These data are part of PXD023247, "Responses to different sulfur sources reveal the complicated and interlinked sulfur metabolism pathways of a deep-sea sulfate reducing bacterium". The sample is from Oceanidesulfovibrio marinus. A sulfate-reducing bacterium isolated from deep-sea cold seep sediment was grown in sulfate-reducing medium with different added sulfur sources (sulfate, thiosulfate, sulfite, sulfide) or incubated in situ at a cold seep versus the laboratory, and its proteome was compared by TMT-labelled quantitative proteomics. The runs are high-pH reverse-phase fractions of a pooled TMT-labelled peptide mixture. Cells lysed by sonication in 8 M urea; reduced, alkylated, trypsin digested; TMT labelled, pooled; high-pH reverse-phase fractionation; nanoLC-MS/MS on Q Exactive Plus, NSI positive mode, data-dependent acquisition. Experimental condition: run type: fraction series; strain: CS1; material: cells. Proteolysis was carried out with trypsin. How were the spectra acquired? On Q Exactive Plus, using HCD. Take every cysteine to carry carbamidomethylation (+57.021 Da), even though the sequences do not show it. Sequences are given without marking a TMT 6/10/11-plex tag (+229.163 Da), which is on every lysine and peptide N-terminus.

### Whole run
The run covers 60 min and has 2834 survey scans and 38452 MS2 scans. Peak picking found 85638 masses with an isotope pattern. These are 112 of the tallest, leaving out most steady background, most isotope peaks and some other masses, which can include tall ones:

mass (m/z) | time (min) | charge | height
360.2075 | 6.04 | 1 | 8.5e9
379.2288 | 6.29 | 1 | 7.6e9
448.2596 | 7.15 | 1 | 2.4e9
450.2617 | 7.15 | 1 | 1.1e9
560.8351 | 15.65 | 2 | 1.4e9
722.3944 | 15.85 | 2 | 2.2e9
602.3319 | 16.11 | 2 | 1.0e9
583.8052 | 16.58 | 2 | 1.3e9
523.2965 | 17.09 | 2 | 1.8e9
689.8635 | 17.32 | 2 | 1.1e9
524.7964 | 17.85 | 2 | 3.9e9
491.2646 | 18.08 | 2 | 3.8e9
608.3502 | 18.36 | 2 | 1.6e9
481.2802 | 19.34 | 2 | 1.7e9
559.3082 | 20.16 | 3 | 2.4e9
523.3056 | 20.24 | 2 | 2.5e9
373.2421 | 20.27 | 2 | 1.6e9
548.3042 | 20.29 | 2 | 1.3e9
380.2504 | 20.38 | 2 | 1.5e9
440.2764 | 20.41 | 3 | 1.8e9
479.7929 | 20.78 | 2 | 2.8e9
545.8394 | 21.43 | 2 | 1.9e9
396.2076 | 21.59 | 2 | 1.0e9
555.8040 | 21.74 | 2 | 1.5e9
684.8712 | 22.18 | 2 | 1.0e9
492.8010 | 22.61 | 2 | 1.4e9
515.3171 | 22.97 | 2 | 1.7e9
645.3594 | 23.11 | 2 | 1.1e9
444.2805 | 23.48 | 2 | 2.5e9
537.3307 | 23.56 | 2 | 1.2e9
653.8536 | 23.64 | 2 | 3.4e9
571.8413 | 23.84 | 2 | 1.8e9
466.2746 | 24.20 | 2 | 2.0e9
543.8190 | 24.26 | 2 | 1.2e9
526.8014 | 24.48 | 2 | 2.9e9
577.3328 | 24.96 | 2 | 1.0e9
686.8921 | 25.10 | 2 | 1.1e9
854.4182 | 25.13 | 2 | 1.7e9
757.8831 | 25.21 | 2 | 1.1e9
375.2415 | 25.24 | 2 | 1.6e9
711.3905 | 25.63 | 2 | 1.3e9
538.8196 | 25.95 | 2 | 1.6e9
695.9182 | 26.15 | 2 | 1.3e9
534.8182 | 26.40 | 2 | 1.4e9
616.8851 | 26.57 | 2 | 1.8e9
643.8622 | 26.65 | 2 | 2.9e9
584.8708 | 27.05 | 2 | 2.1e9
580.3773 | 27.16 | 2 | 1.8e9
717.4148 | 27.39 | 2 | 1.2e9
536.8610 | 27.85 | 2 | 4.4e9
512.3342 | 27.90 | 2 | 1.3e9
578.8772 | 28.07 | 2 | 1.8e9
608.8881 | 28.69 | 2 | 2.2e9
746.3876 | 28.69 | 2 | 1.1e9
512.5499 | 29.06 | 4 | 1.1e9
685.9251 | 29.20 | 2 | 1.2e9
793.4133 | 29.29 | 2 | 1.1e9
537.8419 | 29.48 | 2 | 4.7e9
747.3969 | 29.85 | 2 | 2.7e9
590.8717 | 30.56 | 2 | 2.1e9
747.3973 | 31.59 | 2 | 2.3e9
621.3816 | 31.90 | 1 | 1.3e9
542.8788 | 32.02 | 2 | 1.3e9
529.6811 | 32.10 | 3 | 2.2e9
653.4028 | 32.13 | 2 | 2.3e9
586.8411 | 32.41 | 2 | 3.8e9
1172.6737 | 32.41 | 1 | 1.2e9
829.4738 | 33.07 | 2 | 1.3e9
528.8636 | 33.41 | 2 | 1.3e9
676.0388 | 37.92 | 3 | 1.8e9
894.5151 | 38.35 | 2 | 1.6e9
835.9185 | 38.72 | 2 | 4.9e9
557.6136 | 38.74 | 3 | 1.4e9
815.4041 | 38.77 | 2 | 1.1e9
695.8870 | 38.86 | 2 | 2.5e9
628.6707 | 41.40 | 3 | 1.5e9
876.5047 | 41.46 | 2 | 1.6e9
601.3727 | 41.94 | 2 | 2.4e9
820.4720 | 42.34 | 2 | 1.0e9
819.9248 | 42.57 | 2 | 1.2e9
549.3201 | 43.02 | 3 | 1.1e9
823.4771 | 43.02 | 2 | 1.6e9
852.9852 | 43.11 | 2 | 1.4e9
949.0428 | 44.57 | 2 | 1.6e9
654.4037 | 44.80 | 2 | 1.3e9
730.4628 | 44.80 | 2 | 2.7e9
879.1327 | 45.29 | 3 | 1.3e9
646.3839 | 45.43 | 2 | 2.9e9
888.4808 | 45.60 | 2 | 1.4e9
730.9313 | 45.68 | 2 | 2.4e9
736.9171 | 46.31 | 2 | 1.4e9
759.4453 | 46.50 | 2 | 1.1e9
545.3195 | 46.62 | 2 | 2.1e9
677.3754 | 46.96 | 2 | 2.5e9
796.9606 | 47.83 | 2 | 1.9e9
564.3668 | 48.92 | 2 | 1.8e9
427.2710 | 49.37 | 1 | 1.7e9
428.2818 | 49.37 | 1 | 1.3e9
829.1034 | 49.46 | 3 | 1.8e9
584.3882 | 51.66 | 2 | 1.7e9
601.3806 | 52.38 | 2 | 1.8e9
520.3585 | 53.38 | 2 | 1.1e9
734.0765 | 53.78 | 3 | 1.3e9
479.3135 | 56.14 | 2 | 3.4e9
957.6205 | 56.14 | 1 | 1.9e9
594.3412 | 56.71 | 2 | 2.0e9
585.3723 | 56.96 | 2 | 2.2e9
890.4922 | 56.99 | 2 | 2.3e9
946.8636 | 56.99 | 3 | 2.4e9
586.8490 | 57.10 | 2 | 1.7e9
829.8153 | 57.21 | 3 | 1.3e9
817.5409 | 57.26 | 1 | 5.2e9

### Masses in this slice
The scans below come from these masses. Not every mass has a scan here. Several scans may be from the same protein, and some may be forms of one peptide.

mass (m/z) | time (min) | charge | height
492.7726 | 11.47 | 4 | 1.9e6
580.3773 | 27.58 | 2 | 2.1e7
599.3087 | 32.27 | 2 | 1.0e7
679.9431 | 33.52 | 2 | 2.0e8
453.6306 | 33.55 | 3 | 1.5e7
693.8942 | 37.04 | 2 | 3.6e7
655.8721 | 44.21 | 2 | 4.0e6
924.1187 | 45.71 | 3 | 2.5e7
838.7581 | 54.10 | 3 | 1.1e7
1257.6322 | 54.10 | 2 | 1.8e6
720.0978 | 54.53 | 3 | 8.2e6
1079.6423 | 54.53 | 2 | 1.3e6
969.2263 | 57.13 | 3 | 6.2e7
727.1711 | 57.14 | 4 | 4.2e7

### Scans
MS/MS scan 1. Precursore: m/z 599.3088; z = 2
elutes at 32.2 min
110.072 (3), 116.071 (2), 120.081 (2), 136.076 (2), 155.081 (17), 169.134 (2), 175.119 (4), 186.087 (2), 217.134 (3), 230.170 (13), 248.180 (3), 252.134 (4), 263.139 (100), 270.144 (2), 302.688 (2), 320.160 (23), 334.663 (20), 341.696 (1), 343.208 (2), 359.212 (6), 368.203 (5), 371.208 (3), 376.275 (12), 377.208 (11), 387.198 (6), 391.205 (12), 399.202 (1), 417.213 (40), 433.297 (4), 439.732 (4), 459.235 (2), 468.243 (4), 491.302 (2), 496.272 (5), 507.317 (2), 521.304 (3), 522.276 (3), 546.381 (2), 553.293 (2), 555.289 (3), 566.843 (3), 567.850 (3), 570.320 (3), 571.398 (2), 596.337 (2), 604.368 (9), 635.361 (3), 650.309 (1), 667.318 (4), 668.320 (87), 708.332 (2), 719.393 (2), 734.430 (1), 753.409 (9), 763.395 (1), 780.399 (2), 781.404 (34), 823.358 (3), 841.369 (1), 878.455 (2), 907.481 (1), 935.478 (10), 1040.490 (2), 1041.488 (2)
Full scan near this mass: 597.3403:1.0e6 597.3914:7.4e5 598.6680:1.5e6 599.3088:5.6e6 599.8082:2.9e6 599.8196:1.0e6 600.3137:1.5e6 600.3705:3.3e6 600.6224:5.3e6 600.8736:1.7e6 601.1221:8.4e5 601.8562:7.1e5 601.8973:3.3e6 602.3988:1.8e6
Fragment assignments: 263.139 y2 | 320.160 y3 | 417.213 y4 | 359.212 b1 | 496.272 b2 | 553.293 b3 | 668.320 b4 | 334.663 b4++ | 781.404 b5 | 391.205 b5++ | 878.455 b6 | 439.732 b6++ | 935.478 b7 | 468.243 b7++ | 399.202 y4-H2O | 650.309 b4-H2O | 763.395 b5-H2O | 459.235 b7-H2O++ | 753.409 a5 | 907.481 a7 | 155.081 int(PG) | 252.134 int(PGP) | 110.072 imm(H) | 120.081 imm(F) | 230.170 cleaved tag
Best hit: EHGDIPGPF, almost certain, 99%

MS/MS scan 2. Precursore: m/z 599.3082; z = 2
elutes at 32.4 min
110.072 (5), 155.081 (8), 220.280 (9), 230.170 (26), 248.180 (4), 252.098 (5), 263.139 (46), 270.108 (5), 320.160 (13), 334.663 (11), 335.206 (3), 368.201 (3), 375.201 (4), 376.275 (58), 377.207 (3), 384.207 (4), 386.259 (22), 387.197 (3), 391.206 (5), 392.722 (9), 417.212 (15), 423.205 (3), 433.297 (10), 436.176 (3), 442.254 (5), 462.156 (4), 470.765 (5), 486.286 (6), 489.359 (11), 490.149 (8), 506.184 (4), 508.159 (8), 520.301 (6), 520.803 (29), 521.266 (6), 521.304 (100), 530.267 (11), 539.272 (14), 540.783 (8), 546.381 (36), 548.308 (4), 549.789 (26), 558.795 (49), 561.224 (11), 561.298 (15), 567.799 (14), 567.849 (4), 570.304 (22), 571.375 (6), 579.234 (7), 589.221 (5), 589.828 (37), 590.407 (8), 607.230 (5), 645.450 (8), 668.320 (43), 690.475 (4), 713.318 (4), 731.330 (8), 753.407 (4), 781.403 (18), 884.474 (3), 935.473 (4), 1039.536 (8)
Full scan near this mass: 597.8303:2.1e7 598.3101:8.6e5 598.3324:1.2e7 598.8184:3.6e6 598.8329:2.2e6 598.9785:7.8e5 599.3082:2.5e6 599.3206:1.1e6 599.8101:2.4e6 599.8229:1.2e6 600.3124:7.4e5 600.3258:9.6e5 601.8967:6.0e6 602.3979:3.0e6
Same precursor as scan 1 and at about the same time. The peaks in common include that scan's b4, b4++, b5, b5++, b7, y2, y3 and y4.
Fragment assignments: 263.139 y2 | 320.160 y3 | 417.212 y4 | 668.320 b4 | 334.663 b4++ | 781.403 b5 | 391.206 b5++ | 935.473 b7 | 753.407 a5 | 110.072 imm(H) | 230.170 cleaved tag
Best hit: EHGDIPGPF, highly likely, 90%

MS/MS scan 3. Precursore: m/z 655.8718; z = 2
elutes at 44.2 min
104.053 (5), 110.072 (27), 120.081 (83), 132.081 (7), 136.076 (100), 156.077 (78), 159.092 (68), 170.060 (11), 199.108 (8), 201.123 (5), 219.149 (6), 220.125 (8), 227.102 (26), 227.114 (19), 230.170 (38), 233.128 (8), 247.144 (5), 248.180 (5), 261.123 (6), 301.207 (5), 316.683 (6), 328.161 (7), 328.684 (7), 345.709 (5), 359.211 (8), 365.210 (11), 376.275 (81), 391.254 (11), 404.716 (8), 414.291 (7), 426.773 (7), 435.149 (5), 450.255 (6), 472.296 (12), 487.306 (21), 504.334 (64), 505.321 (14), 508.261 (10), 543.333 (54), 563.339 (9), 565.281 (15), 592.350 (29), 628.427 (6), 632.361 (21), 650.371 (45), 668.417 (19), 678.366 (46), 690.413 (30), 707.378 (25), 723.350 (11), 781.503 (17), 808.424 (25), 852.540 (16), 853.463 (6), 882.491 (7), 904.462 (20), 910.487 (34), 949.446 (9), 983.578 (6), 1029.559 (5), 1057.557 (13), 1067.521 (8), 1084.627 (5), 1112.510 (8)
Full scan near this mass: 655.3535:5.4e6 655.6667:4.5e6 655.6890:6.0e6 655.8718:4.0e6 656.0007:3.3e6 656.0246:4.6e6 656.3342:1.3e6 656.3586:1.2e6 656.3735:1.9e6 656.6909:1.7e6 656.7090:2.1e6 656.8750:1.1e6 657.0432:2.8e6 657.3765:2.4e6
Fragment assignments: 156.077 y1 | 227.114 y2 | 328.161 y3 | 359.211 b1 | 472.296 b2 | 668.417 b4 | 781.503 b5 | 852.540 b6 | 983.578 b7 | 1084.627 b8 | 104.053 imm(M) | 110.072 imm(H) | 230.170 cleaved tag
Best hit: ELPVIAMTAH, almost certain, 99%

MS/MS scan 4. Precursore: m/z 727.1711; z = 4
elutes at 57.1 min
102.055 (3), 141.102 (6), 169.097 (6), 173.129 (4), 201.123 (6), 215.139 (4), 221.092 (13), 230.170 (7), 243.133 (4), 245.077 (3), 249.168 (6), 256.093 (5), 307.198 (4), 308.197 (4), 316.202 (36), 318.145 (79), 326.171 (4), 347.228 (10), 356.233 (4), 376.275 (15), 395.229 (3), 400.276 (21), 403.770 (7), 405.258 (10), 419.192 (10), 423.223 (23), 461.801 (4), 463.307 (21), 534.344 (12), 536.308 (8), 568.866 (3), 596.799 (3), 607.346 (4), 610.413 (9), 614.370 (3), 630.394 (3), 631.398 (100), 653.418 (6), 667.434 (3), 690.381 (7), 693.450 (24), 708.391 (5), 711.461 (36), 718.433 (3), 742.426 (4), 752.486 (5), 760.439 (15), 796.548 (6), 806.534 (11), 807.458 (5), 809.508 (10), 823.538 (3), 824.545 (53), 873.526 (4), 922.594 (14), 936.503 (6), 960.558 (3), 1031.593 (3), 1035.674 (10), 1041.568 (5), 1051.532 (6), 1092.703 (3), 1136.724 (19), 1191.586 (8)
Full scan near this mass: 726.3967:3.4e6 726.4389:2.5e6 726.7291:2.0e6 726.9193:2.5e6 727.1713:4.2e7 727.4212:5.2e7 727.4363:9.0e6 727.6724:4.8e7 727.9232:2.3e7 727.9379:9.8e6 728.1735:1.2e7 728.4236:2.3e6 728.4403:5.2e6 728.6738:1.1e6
Fragment assignments: 376.275 y1 | 463.307 y2 | 534.344 y3 | 631.398 y4 | 316.202 y4++ | 760.439 y5 | 873.526 y6 | 960.558 y7 | 1031.593 y8 | 1041.568 y18++ | 400.276 b2 | 610.413 b4 | 711.461 b5 | 824.545 b6 | 614.370 y4-NH3 | 307.198 y4-H2O++ | 742.426 y5-H2O | 693.450 b5-H2O | 806.534 b6-H2O | 796.548 a6 | 141.102 int(PA-CO) | 169.097 int(PA) | 173.129 int(TV-CO) | 201.123 int(TV) | 215.139 int(IT) | 243.133 int(LE) | 245.077 int(ED) | 308.197 int(LPP) | 326.171 int(PLD) | 423.223 int(PPLD) | 536.308 int(PPLDI) | 607.346 int(PPLDIA) | 102.055 imm(E) | 230.170 cleaved tag
Best hit: GLPITLPPLDIATVEDASLEPASK, almost certain, 99%

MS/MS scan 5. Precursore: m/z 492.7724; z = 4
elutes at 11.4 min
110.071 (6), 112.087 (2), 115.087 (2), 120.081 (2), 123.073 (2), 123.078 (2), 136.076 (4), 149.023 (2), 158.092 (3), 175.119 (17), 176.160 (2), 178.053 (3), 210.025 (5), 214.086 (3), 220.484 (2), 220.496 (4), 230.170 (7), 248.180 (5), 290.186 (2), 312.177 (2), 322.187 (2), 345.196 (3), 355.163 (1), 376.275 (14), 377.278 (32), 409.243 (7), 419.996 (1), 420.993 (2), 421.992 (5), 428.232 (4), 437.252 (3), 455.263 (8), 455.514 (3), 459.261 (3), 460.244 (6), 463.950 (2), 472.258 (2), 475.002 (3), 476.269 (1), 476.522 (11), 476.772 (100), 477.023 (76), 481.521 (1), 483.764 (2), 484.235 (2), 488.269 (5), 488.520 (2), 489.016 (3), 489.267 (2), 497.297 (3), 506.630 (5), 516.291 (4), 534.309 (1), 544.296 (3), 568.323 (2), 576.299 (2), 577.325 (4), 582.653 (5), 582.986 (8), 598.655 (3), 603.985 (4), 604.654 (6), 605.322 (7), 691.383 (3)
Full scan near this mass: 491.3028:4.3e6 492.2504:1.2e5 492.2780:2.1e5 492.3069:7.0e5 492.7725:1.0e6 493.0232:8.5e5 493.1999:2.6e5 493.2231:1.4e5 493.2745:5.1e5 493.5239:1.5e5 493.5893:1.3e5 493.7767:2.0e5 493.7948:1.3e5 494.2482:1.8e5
Fragment assignments: 175.119 y1 | 576.299 y7++ | 345.196 b1 | 409.243 b3++ | 516.291 b5++ | 506.630 b7+++ | 598.655 b9+++ | 158.092 y1-NH3 | 460.244 y5-H2O++ | 544.296 y7-CH4SO++ | 476.772 prec-CH4SO++++ | 488.269 prec-H2O++++ | 112.087 imm(R-NH3) | 230.170 cleaved tag | 477.023 prec-CH4SO++++ isotope | 488.520 prec-H2O++++ isotope
Best hit: DKDVDKEM(ox)ER, less likely, 35%

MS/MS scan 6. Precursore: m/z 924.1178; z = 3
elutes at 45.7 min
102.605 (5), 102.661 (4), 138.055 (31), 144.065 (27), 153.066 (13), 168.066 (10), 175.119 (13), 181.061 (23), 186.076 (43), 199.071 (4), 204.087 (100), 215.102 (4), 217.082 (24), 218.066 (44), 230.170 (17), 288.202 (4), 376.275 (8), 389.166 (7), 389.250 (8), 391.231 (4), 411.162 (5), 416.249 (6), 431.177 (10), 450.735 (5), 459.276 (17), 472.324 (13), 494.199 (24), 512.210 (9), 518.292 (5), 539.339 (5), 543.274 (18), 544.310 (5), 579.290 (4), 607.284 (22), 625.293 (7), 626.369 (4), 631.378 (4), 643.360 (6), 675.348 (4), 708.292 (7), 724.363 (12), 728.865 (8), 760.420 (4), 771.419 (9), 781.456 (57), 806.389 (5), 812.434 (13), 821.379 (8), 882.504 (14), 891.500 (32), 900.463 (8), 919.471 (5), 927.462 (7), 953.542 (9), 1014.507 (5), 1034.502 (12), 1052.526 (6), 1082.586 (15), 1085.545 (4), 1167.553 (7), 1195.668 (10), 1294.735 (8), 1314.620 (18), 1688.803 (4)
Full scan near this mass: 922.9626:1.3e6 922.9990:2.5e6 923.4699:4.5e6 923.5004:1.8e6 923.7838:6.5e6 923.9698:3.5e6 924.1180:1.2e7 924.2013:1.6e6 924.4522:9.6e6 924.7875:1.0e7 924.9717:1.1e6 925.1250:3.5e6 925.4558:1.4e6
Fragment assignments: 175.119 y1 | 288.202 y2 | 389.250 y3 | 518.292 y4 | 631.378 y5 | 760.420 y6 | 1052.526 y8 | 1167.553 y9 | 1314.620 y10 | 459.276 b3 | 643.360 b5 | 771.419 b6 | 900.463 b7 | 1014.507 b8 | 1085.545 b9 | 230.170 cleaved tag
Best hit: ASAPSQENASGNIFDEYELETLR, almost certain, 99%

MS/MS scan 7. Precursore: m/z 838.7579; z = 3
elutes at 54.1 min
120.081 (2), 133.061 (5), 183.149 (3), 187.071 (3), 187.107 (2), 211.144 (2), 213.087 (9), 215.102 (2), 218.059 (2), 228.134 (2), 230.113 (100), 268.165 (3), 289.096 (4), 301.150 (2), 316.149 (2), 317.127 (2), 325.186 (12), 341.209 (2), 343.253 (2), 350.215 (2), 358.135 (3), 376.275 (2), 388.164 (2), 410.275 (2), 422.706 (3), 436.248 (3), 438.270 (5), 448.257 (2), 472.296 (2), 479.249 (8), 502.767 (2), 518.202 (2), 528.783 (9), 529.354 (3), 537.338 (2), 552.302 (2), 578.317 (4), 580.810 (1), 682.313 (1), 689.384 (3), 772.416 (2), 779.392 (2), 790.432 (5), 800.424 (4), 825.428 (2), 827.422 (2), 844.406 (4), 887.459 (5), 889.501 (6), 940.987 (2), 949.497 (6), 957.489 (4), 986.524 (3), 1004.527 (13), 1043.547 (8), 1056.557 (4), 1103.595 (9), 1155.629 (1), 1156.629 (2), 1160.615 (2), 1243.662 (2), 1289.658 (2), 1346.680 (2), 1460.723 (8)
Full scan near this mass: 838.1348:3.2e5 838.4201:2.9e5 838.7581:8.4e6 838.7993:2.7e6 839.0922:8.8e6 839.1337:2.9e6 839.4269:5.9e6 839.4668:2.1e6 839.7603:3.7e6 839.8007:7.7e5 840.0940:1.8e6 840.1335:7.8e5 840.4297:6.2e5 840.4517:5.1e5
Fragment assignments: 133.061 y1 | 230.113 y2 | 301.150 y3 | 518.202 y5 | 957.489 y9 | 343.253 b1 | 529.354 b3 | 689.384 b4 | 790.432 b5 | 889.501 b6 | 1004.527 b7 | 1103.595 b8 | 1160.615 b9 | 1289.658 b10 | 1346.680 b11 | 1460.723 b12 | 213.087 y2-NH3 | 772.416 b5-H2O | 986.524 b7-H2O | 183.149 int(PL-CO) | 187.071 int(GE) | 187.107 int(SV) | 211.144 int(PL) | 215.102 int(VD) | 218.059 int(CG) | 228.134 int(LN) | 289.096 int(CGA) | 316.149 int(TVD) | 317.127 int(VCG) | 325.186 int(NPL) | 358.135 int(GEGN) | 388.164 int(VCGA) | 438.270 int(PLNI) | 537.338 int(PLNIV)
Best hit: LSVCTVDVGEGNPLNIVCGAPN, almost certain, 99%

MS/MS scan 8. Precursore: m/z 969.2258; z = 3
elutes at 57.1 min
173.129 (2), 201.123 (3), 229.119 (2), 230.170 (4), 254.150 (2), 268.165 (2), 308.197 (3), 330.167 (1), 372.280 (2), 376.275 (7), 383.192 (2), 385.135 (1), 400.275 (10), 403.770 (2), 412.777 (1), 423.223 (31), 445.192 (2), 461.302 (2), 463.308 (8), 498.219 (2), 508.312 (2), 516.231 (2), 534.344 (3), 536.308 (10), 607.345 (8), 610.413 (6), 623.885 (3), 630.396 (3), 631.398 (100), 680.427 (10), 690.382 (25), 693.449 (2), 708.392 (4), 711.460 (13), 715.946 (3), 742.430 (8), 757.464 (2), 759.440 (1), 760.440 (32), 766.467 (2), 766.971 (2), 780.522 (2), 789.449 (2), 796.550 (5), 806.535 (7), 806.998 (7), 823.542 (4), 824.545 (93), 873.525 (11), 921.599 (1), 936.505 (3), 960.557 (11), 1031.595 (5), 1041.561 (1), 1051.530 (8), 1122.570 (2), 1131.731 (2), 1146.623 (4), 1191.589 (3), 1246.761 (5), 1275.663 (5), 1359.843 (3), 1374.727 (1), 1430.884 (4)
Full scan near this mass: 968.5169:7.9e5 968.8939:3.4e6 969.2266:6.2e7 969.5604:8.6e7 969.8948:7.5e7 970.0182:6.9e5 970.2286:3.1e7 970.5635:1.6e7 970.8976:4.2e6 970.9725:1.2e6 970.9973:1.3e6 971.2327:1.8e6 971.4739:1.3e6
The same neutral mass as scan 4, in a different charge state and at about the same time. Recurring here: scan 4's y2, y3, y4, y5, y6, y7, y8 and y18++.
Fragment assignments: 376.275 y1 | 463.308 y2 | 534.344 y3 | 631.398 y4 | 760.440 y5 | 873.525 y6 | 960.557 y7 | 1031.595 y8 | 1146.623 y9 | 1275.663 y10 | 1374.727 y11 | 1041.561 y18++ | 400.275 b2 | 610.413 b4 | 711.460 b5 | 824.545 b6 | 921.599 b7 | 1131.731 b9 | 1246.761 b10 | 1359.843 b11 | 1430.884 b12 | 742.430 y5-H2O | 693.449 b5-H2O | 806.535 b6-H2O | 372.280 a2 | 796.550 a6 | 173.129 int(TV-CO) | 201.123 int(TV) | 229.119 int(LD) | 308.197 int(LPP) | 330.167 int(TVE) | 423.223 int(PPLD) | 445.192 int(TVED) | 536.308 int(PPLDI) | 607.345 int(PPLDIA) | 230.170 cleaved tag
Best hit: GLPITLPPLDIATVEDASLEPASK, almost certain, 99%

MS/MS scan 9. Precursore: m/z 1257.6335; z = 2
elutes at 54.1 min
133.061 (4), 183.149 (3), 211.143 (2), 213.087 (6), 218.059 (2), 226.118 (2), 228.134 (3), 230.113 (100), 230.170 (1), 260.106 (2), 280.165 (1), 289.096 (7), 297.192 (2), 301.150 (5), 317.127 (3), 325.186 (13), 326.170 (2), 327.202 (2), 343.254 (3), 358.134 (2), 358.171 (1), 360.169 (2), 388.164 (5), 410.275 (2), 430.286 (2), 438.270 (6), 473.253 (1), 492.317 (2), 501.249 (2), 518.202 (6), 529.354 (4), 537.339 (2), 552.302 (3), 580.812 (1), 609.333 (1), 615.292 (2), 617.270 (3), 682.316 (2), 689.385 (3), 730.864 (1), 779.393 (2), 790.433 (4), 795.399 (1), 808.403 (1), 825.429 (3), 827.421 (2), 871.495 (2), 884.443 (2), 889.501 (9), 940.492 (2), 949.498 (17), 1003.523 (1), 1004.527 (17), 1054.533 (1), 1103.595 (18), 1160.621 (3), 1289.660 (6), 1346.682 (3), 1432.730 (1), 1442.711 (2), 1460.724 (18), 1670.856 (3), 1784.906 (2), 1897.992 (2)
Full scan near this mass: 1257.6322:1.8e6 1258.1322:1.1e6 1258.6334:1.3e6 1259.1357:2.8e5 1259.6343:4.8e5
Same neutral mass as scan 7, at another charge and at about the same time. The peaks in common include that scan's b9, b10, b11, b12, y1, y2, y3 and y5.
Fragment assignments: 133.061 y1 | 230.113 y2 | 301.150 y3 | 358.171 y4 | 518.202 y5 | 617.270 y6 | 1054.533 y10 | 343.254 b1 | 430.286 b2 | 529.354 b3 | 689.385 b4 | 790.433 b5 | 889.501 b6 | 1004.527 b7 | 1103.595 b8 | 1160.621 b9 | 1289.660 b10 | 1346.682 b11 | 1460.724 b12 | 1670.856 b14 | 1784.906 b15 | 1897.992 b16 | 213.087 y2-NH3 | 871.495 b6-H2O | 1442.711 b12-H2O | 1432.730 a12 | 183.149 int(PL-CO) | 211.143 int(PL) | 218.059 int(CG) | 226.118 int(GAP) | 228.134 int(LN) | 260.106 int(VC) | 289.096 int(CGA) | 317.127 int(VCG) | 325.186 int(NPL) | 327.202 int(NIV) | 358.134 int(GEGN) | 388.164 int(VCGA) | 438.270 int(PLNI) | 537.339 int(PLNIV) | 230.170 cleaved tag
Best hit: LSVCTVDVGEGNPLNIVCGAPN, almost certain, 99%

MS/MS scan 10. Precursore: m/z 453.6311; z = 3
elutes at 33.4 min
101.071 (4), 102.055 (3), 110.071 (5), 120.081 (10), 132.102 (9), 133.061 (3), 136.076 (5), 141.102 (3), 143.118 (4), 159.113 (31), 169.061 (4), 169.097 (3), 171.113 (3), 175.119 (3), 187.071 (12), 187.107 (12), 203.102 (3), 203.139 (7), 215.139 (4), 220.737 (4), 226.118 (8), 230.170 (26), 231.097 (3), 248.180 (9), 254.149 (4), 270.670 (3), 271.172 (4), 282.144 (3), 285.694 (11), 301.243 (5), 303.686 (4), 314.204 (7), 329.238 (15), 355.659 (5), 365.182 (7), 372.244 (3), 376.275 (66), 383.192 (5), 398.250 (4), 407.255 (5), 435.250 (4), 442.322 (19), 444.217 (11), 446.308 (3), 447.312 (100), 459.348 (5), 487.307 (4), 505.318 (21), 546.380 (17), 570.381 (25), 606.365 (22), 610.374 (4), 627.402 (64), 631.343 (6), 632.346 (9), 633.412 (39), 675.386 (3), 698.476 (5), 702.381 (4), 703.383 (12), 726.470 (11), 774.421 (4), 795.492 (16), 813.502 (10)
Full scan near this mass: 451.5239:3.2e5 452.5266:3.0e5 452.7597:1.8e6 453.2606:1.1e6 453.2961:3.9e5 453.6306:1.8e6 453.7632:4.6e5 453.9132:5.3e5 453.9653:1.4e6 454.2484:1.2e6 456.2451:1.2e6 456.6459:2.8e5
Fragment assignments: 376.275 y1 | 447.312 y2 | 546.380 y3 | 633.412 y4 | 329.238 b1 | 442.322 b2 | 570.381 b3 | 627.402 b4 | 726.470 b5 | 813.502 b6 | 610.374 b4-NH3 | 795.492 b6-H2O | 301.243 a1 | 698.476 a5 | 143.118 int(VA-CO) | 159.113 int(VS-CO) | 169.097 int(VS-H2O) | 171.113 int(VA) | 187.107 int(VS) | 101.071 imm(Q) | 230.170 cleaved tag
Best hit: VIQGVSVAK, almost certain, 99%

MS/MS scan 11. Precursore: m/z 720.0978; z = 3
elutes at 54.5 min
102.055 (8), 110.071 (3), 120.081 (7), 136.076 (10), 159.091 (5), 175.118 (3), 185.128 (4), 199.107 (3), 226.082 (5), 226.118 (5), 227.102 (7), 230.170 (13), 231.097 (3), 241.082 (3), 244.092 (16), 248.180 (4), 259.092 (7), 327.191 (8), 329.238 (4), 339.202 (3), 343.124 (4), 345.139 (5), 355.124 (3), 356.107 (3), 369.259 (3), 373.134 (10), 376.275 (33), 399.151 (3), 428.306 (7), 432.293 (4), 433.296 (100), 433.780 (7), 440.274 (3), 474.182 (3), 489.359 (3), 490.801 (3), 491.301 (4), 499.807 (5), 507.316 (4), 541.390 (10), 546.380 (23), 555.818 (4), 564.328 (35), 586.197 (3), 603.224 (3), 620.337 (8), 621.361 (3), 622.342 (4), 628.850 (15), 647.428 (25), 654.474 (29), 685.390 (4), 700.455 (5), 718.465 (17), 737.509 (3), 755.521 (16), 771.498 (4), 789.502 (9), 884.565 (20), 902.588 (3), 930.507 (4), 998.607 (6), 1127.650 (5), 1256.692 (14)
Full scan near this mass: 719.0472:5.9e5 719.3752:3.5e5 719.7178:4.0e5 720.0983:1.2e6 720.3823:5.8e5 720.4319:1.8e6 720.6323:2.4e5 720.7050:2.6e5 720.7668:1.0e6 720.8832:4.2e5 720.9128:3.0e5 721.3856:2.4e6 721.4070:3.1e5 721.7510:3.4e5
Fragment assignments: 376.275 y1 | 433.296 y2 | 546.380 y3 | 647.428 y4 | 718.465 y5 | 789.502 y6 | 902.588 y7 | 329.238 b1 | 428.306 b2 | 541.390 b3 | 654.474 b4 | 755.521 b5 | 884.565 b6 | 998.607 b7 | 1127.650 b8 | 1256.692 b9 | 700.455 y5-H2O | 771.498 y6-H2O | 507.316 y8-H2O++ | 628.850 y10-H2O++ | 737.509 b5-H2O | 185.128 int(LA) | 226.082 int(EN-H2O) | 231.097 int(TE) | 241.082 int(EE-H2O) | 244.092 int(EN) | 259.092 int(EE) | 345.139 int(TEN) | 355.124 int(ENE-H2O) | 373.134 int(ENE) | 474.182 int(TENE) | 102.055 imm(E) | 230.170 cleaved tag
Best hit: VVLLTENEELAATLGK, almost certain, 99%

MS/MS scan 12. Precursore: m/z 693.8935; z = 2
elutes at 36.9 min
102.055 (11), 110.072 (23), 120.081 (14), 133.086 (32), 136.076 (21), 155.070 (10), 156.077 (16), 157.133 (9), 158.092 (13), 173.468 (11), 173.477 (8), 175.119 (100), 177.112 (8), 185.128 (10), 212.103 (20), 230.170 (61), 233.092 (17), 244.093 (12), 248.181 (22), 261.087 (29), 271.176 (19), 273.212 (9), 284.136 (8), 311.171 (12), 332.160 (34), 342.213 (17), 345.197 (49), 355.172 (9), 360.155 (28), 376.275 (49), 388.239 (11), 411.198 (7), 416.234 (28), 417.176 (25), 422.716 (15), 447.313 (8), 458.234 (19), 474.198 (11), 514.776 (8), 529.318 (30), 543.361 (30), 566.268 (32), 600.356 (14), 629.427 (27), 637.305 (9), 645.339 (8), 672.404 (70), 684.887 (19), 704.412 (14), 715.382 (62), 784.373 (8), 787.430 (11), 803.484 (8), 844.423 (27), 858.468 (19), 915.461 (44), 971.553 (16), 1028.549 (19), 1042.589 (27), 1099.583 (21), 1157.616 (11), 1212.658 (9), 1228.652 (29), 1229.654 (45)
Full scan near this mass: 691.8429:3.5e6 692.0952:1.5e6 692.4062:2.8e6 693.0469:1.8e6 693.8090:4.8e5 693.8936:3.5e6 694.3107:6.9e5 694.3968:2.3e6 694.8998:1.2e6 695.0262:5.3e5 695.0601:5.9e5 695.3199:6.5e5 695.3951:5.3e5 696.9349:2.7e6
Fragment assignments: 175.119 y1 | 543.361 y5 | 672.404 y6 | 787.430 y7 | 858.468 y8 | 971.553 y9 | 1042.589 y10 | 345.197 b1 | 416.234 b2 | 529.318 b3 | 600.356 b4 | 715.382 b5 | 844.423 b6 | 915.461 b7 | 1028.549 b8 | 1099.583 b9 | 1212.658 b10 | 158.092 y1-NH3 | 271.176 y2-NH3 | 342.213 y3-NH3 | 388.239 a2 | 684.887 prec-H2O++ | 157.133 int(AL-CO) | 185.128 int(AL) | 102.055 imm(E) | 230.170 cleaved tag
Best hit: DALADEAIALR, almost certain, 99%

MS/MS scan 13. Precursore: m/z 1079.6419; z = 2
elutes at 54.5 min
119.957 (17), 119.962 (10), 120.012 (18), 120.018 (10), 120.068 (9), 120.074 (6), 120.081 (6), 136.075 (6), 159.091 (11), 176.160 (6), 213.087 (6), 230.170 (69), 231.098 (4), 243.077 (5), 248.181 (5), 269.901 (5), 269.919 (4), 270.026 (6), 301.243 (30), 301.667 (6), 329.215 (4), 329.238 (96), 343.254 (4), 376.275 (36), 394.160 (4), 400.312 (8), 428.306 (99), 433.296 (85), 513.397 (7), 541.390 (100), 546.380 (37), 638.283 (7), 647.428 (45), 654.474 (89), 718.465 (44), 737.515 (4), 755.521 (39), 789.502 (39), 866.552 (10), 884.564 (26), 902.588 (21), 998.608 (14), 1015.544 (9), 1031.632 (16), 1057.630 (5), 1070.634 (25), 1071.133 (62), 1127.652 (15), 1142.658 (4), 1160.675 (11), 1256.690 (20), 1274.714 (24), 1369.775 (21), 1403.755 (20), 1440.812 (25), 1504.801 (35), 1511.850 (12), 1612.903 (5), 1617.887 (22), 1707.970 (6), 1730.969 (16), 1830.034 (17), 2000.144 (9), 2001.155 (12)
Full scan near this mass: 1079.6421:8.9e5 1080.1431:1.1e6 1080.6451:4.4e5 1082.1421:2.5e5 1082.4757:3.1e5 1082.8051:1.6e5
The same neutral mass as scan 11, in a different charge state and at about the same time. The peaks in common include that scan's b9, y1, y2, y3, y4, y5, y6 and y7.
Fragment assignments: 376.275 y1 | 433.296 y2 | 546.380 y3 | 647.428 y4 | 718.465 y5 | 789.502 y6 | 902.588 y7 | 1031.632 y8 | 1160.675 y9 | 1274.714 y10 | 1403.755 y11 | 1504.801 y12 | 1617.887 y13 | 1730.969 y14 | 1830.034 y15 | 329.238 b1 | 428.306 b2 | 541.390 b3 | 654.474 b4 | 755.521 b5 | 884.564 b6 | 998.608 b7 | 1127.652 b8 | 1256.690 b9 | 1369.775 b10 | 1440.812 b11 | 1511.850 b12 | 1612.903 b13 | 1142.658 y9-H2O | 737.515 b5-H2O | 866.552 b6-H2O | 1707.970 b14-H2O | 301.243 a1 | 400.312 a2 | 513.397 a3 | 1070.634 prec-H2O++ | 1071.133 prec-NH3++ | 213.087 int(TE-H2O) | 231.098 int(TE) | 230.170 cleaved tag
Best hit: VVLLTENEELAATLGK, almost certain, 99%

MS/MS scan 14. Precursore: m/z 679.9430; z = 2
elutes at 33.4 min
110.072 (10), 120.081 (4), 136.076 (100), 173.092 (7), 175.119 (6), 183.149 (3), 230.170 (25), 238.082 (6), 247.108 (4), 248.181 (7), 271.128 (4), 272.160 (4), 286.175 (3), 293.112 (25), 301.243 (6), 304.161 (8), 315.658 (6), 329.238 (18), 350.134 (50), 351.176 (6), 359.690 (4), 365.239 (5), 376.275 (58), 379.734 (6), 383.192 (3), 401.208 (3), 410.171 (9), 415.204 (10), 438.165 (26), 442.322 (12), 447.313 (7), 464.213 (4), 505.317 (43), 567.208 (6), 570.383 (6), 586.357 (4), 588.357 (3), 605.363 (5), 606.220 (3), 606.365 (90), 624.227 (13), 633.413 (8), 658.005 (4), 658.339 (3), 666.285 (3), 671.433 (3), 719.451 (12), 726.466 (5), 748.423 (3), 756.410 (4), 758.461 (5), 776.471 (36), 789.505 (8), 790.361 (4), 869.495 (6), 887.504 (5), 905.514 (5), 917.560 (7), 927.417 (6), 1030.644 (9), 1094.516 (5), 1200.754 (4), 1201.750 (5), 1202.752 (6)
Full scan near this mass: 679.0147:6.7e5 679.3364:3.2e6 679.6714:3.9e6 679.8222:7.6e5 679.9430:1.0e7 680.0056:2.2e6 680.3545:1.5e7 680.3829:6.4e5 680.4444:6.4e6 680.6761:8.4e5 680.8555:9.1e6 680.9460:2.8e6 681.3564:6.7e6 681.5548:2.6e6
The same neutral mass as scan 10, at another charge and at about the same time. The peaks in common include scan 10's b1, b2, b3, b5, y1, y2 and y4.
Fragment assignments: 376.275 y1 | 447.313 y2 | 633.413 y4 | 789.505 y6 | 917.560 y7 | 1030.644 y8 | 329.238 b1 | 442.322 b2 | 570.383 b3 | 726.466 b5 | 301.243 a1 | 671.433 prec-NH3++ | 230.170 cleaved tag
Best hit: VIQGVSVAK, almost certain, 99%

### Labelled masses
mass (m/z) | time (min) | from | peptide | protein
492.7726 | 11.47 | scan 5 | DKDVDKEM(ox)ER (only a guess) | pheT, if the peptide is right
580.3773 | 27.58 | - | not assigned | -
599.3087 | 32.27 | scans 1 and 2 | EHGDIPGPF | DUF2325 domain-containing protein (A0ABX6NGH6)
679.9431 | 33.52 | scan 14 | VIQGVSVAK | pheT
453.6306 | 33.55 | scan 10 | VIQGVSVAK | pheT
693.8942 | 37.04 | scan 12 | DALADEAIALR | DUF2325 domain-containing protein (A0ABX6NGH6)
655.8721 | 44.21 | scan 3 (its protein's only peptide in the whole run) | ELPVIAMTAH | histidine kinase (A0ABX6NDM7) (rests on one peptide)
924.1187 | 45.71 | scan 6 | ASAPSQENASGNIFDEYELETLR | DUF2325 domain-containing protein (A0ABX6NGH6)
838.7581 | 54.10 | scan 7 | LSVCTVDVGEGNPLNIVCGAPN | pheT
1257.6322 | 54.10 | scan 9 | LSVCTVDVGEGNPLNIVCGAPN | pheT
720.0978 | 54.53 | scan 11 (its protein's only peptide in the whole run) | VVLLTENEELAATLGK | Glycosyltransferase family 4 protein (A0ABX6NGW3) (rests on one peptide)
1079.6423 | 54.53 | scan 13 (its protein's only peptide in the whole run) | VVLLTENEELAATLGK | Glycosyltransferase family 4 protein (A0ABX6NGW3) (rests on one peptide)
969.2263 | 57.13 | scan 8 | GLPITLPPLDIATVEDASLEPASK | pheT
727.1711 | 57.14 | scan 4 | GLPITLPPLDIATVEDASLEPASK | pheT

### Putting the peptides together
- Scans 1, 2, 6 and 12: 3 peptides of DUF2325 domain-containing protein (E8L03_12655, A0ABX6NGH6). These scans cover residues 110-118, 190-200 and 210-232 of its 423 residues.
- Scans 4, 7, 8, 9, 10 and 14: 3 peptides of Phenylalanine--tRNA ligase beta subunit (pheT, A0ABX6NKZ4). These scans cover residues 62-83, 184-207 and 226-234 of its 810 residues. Scan 5 may belong here too.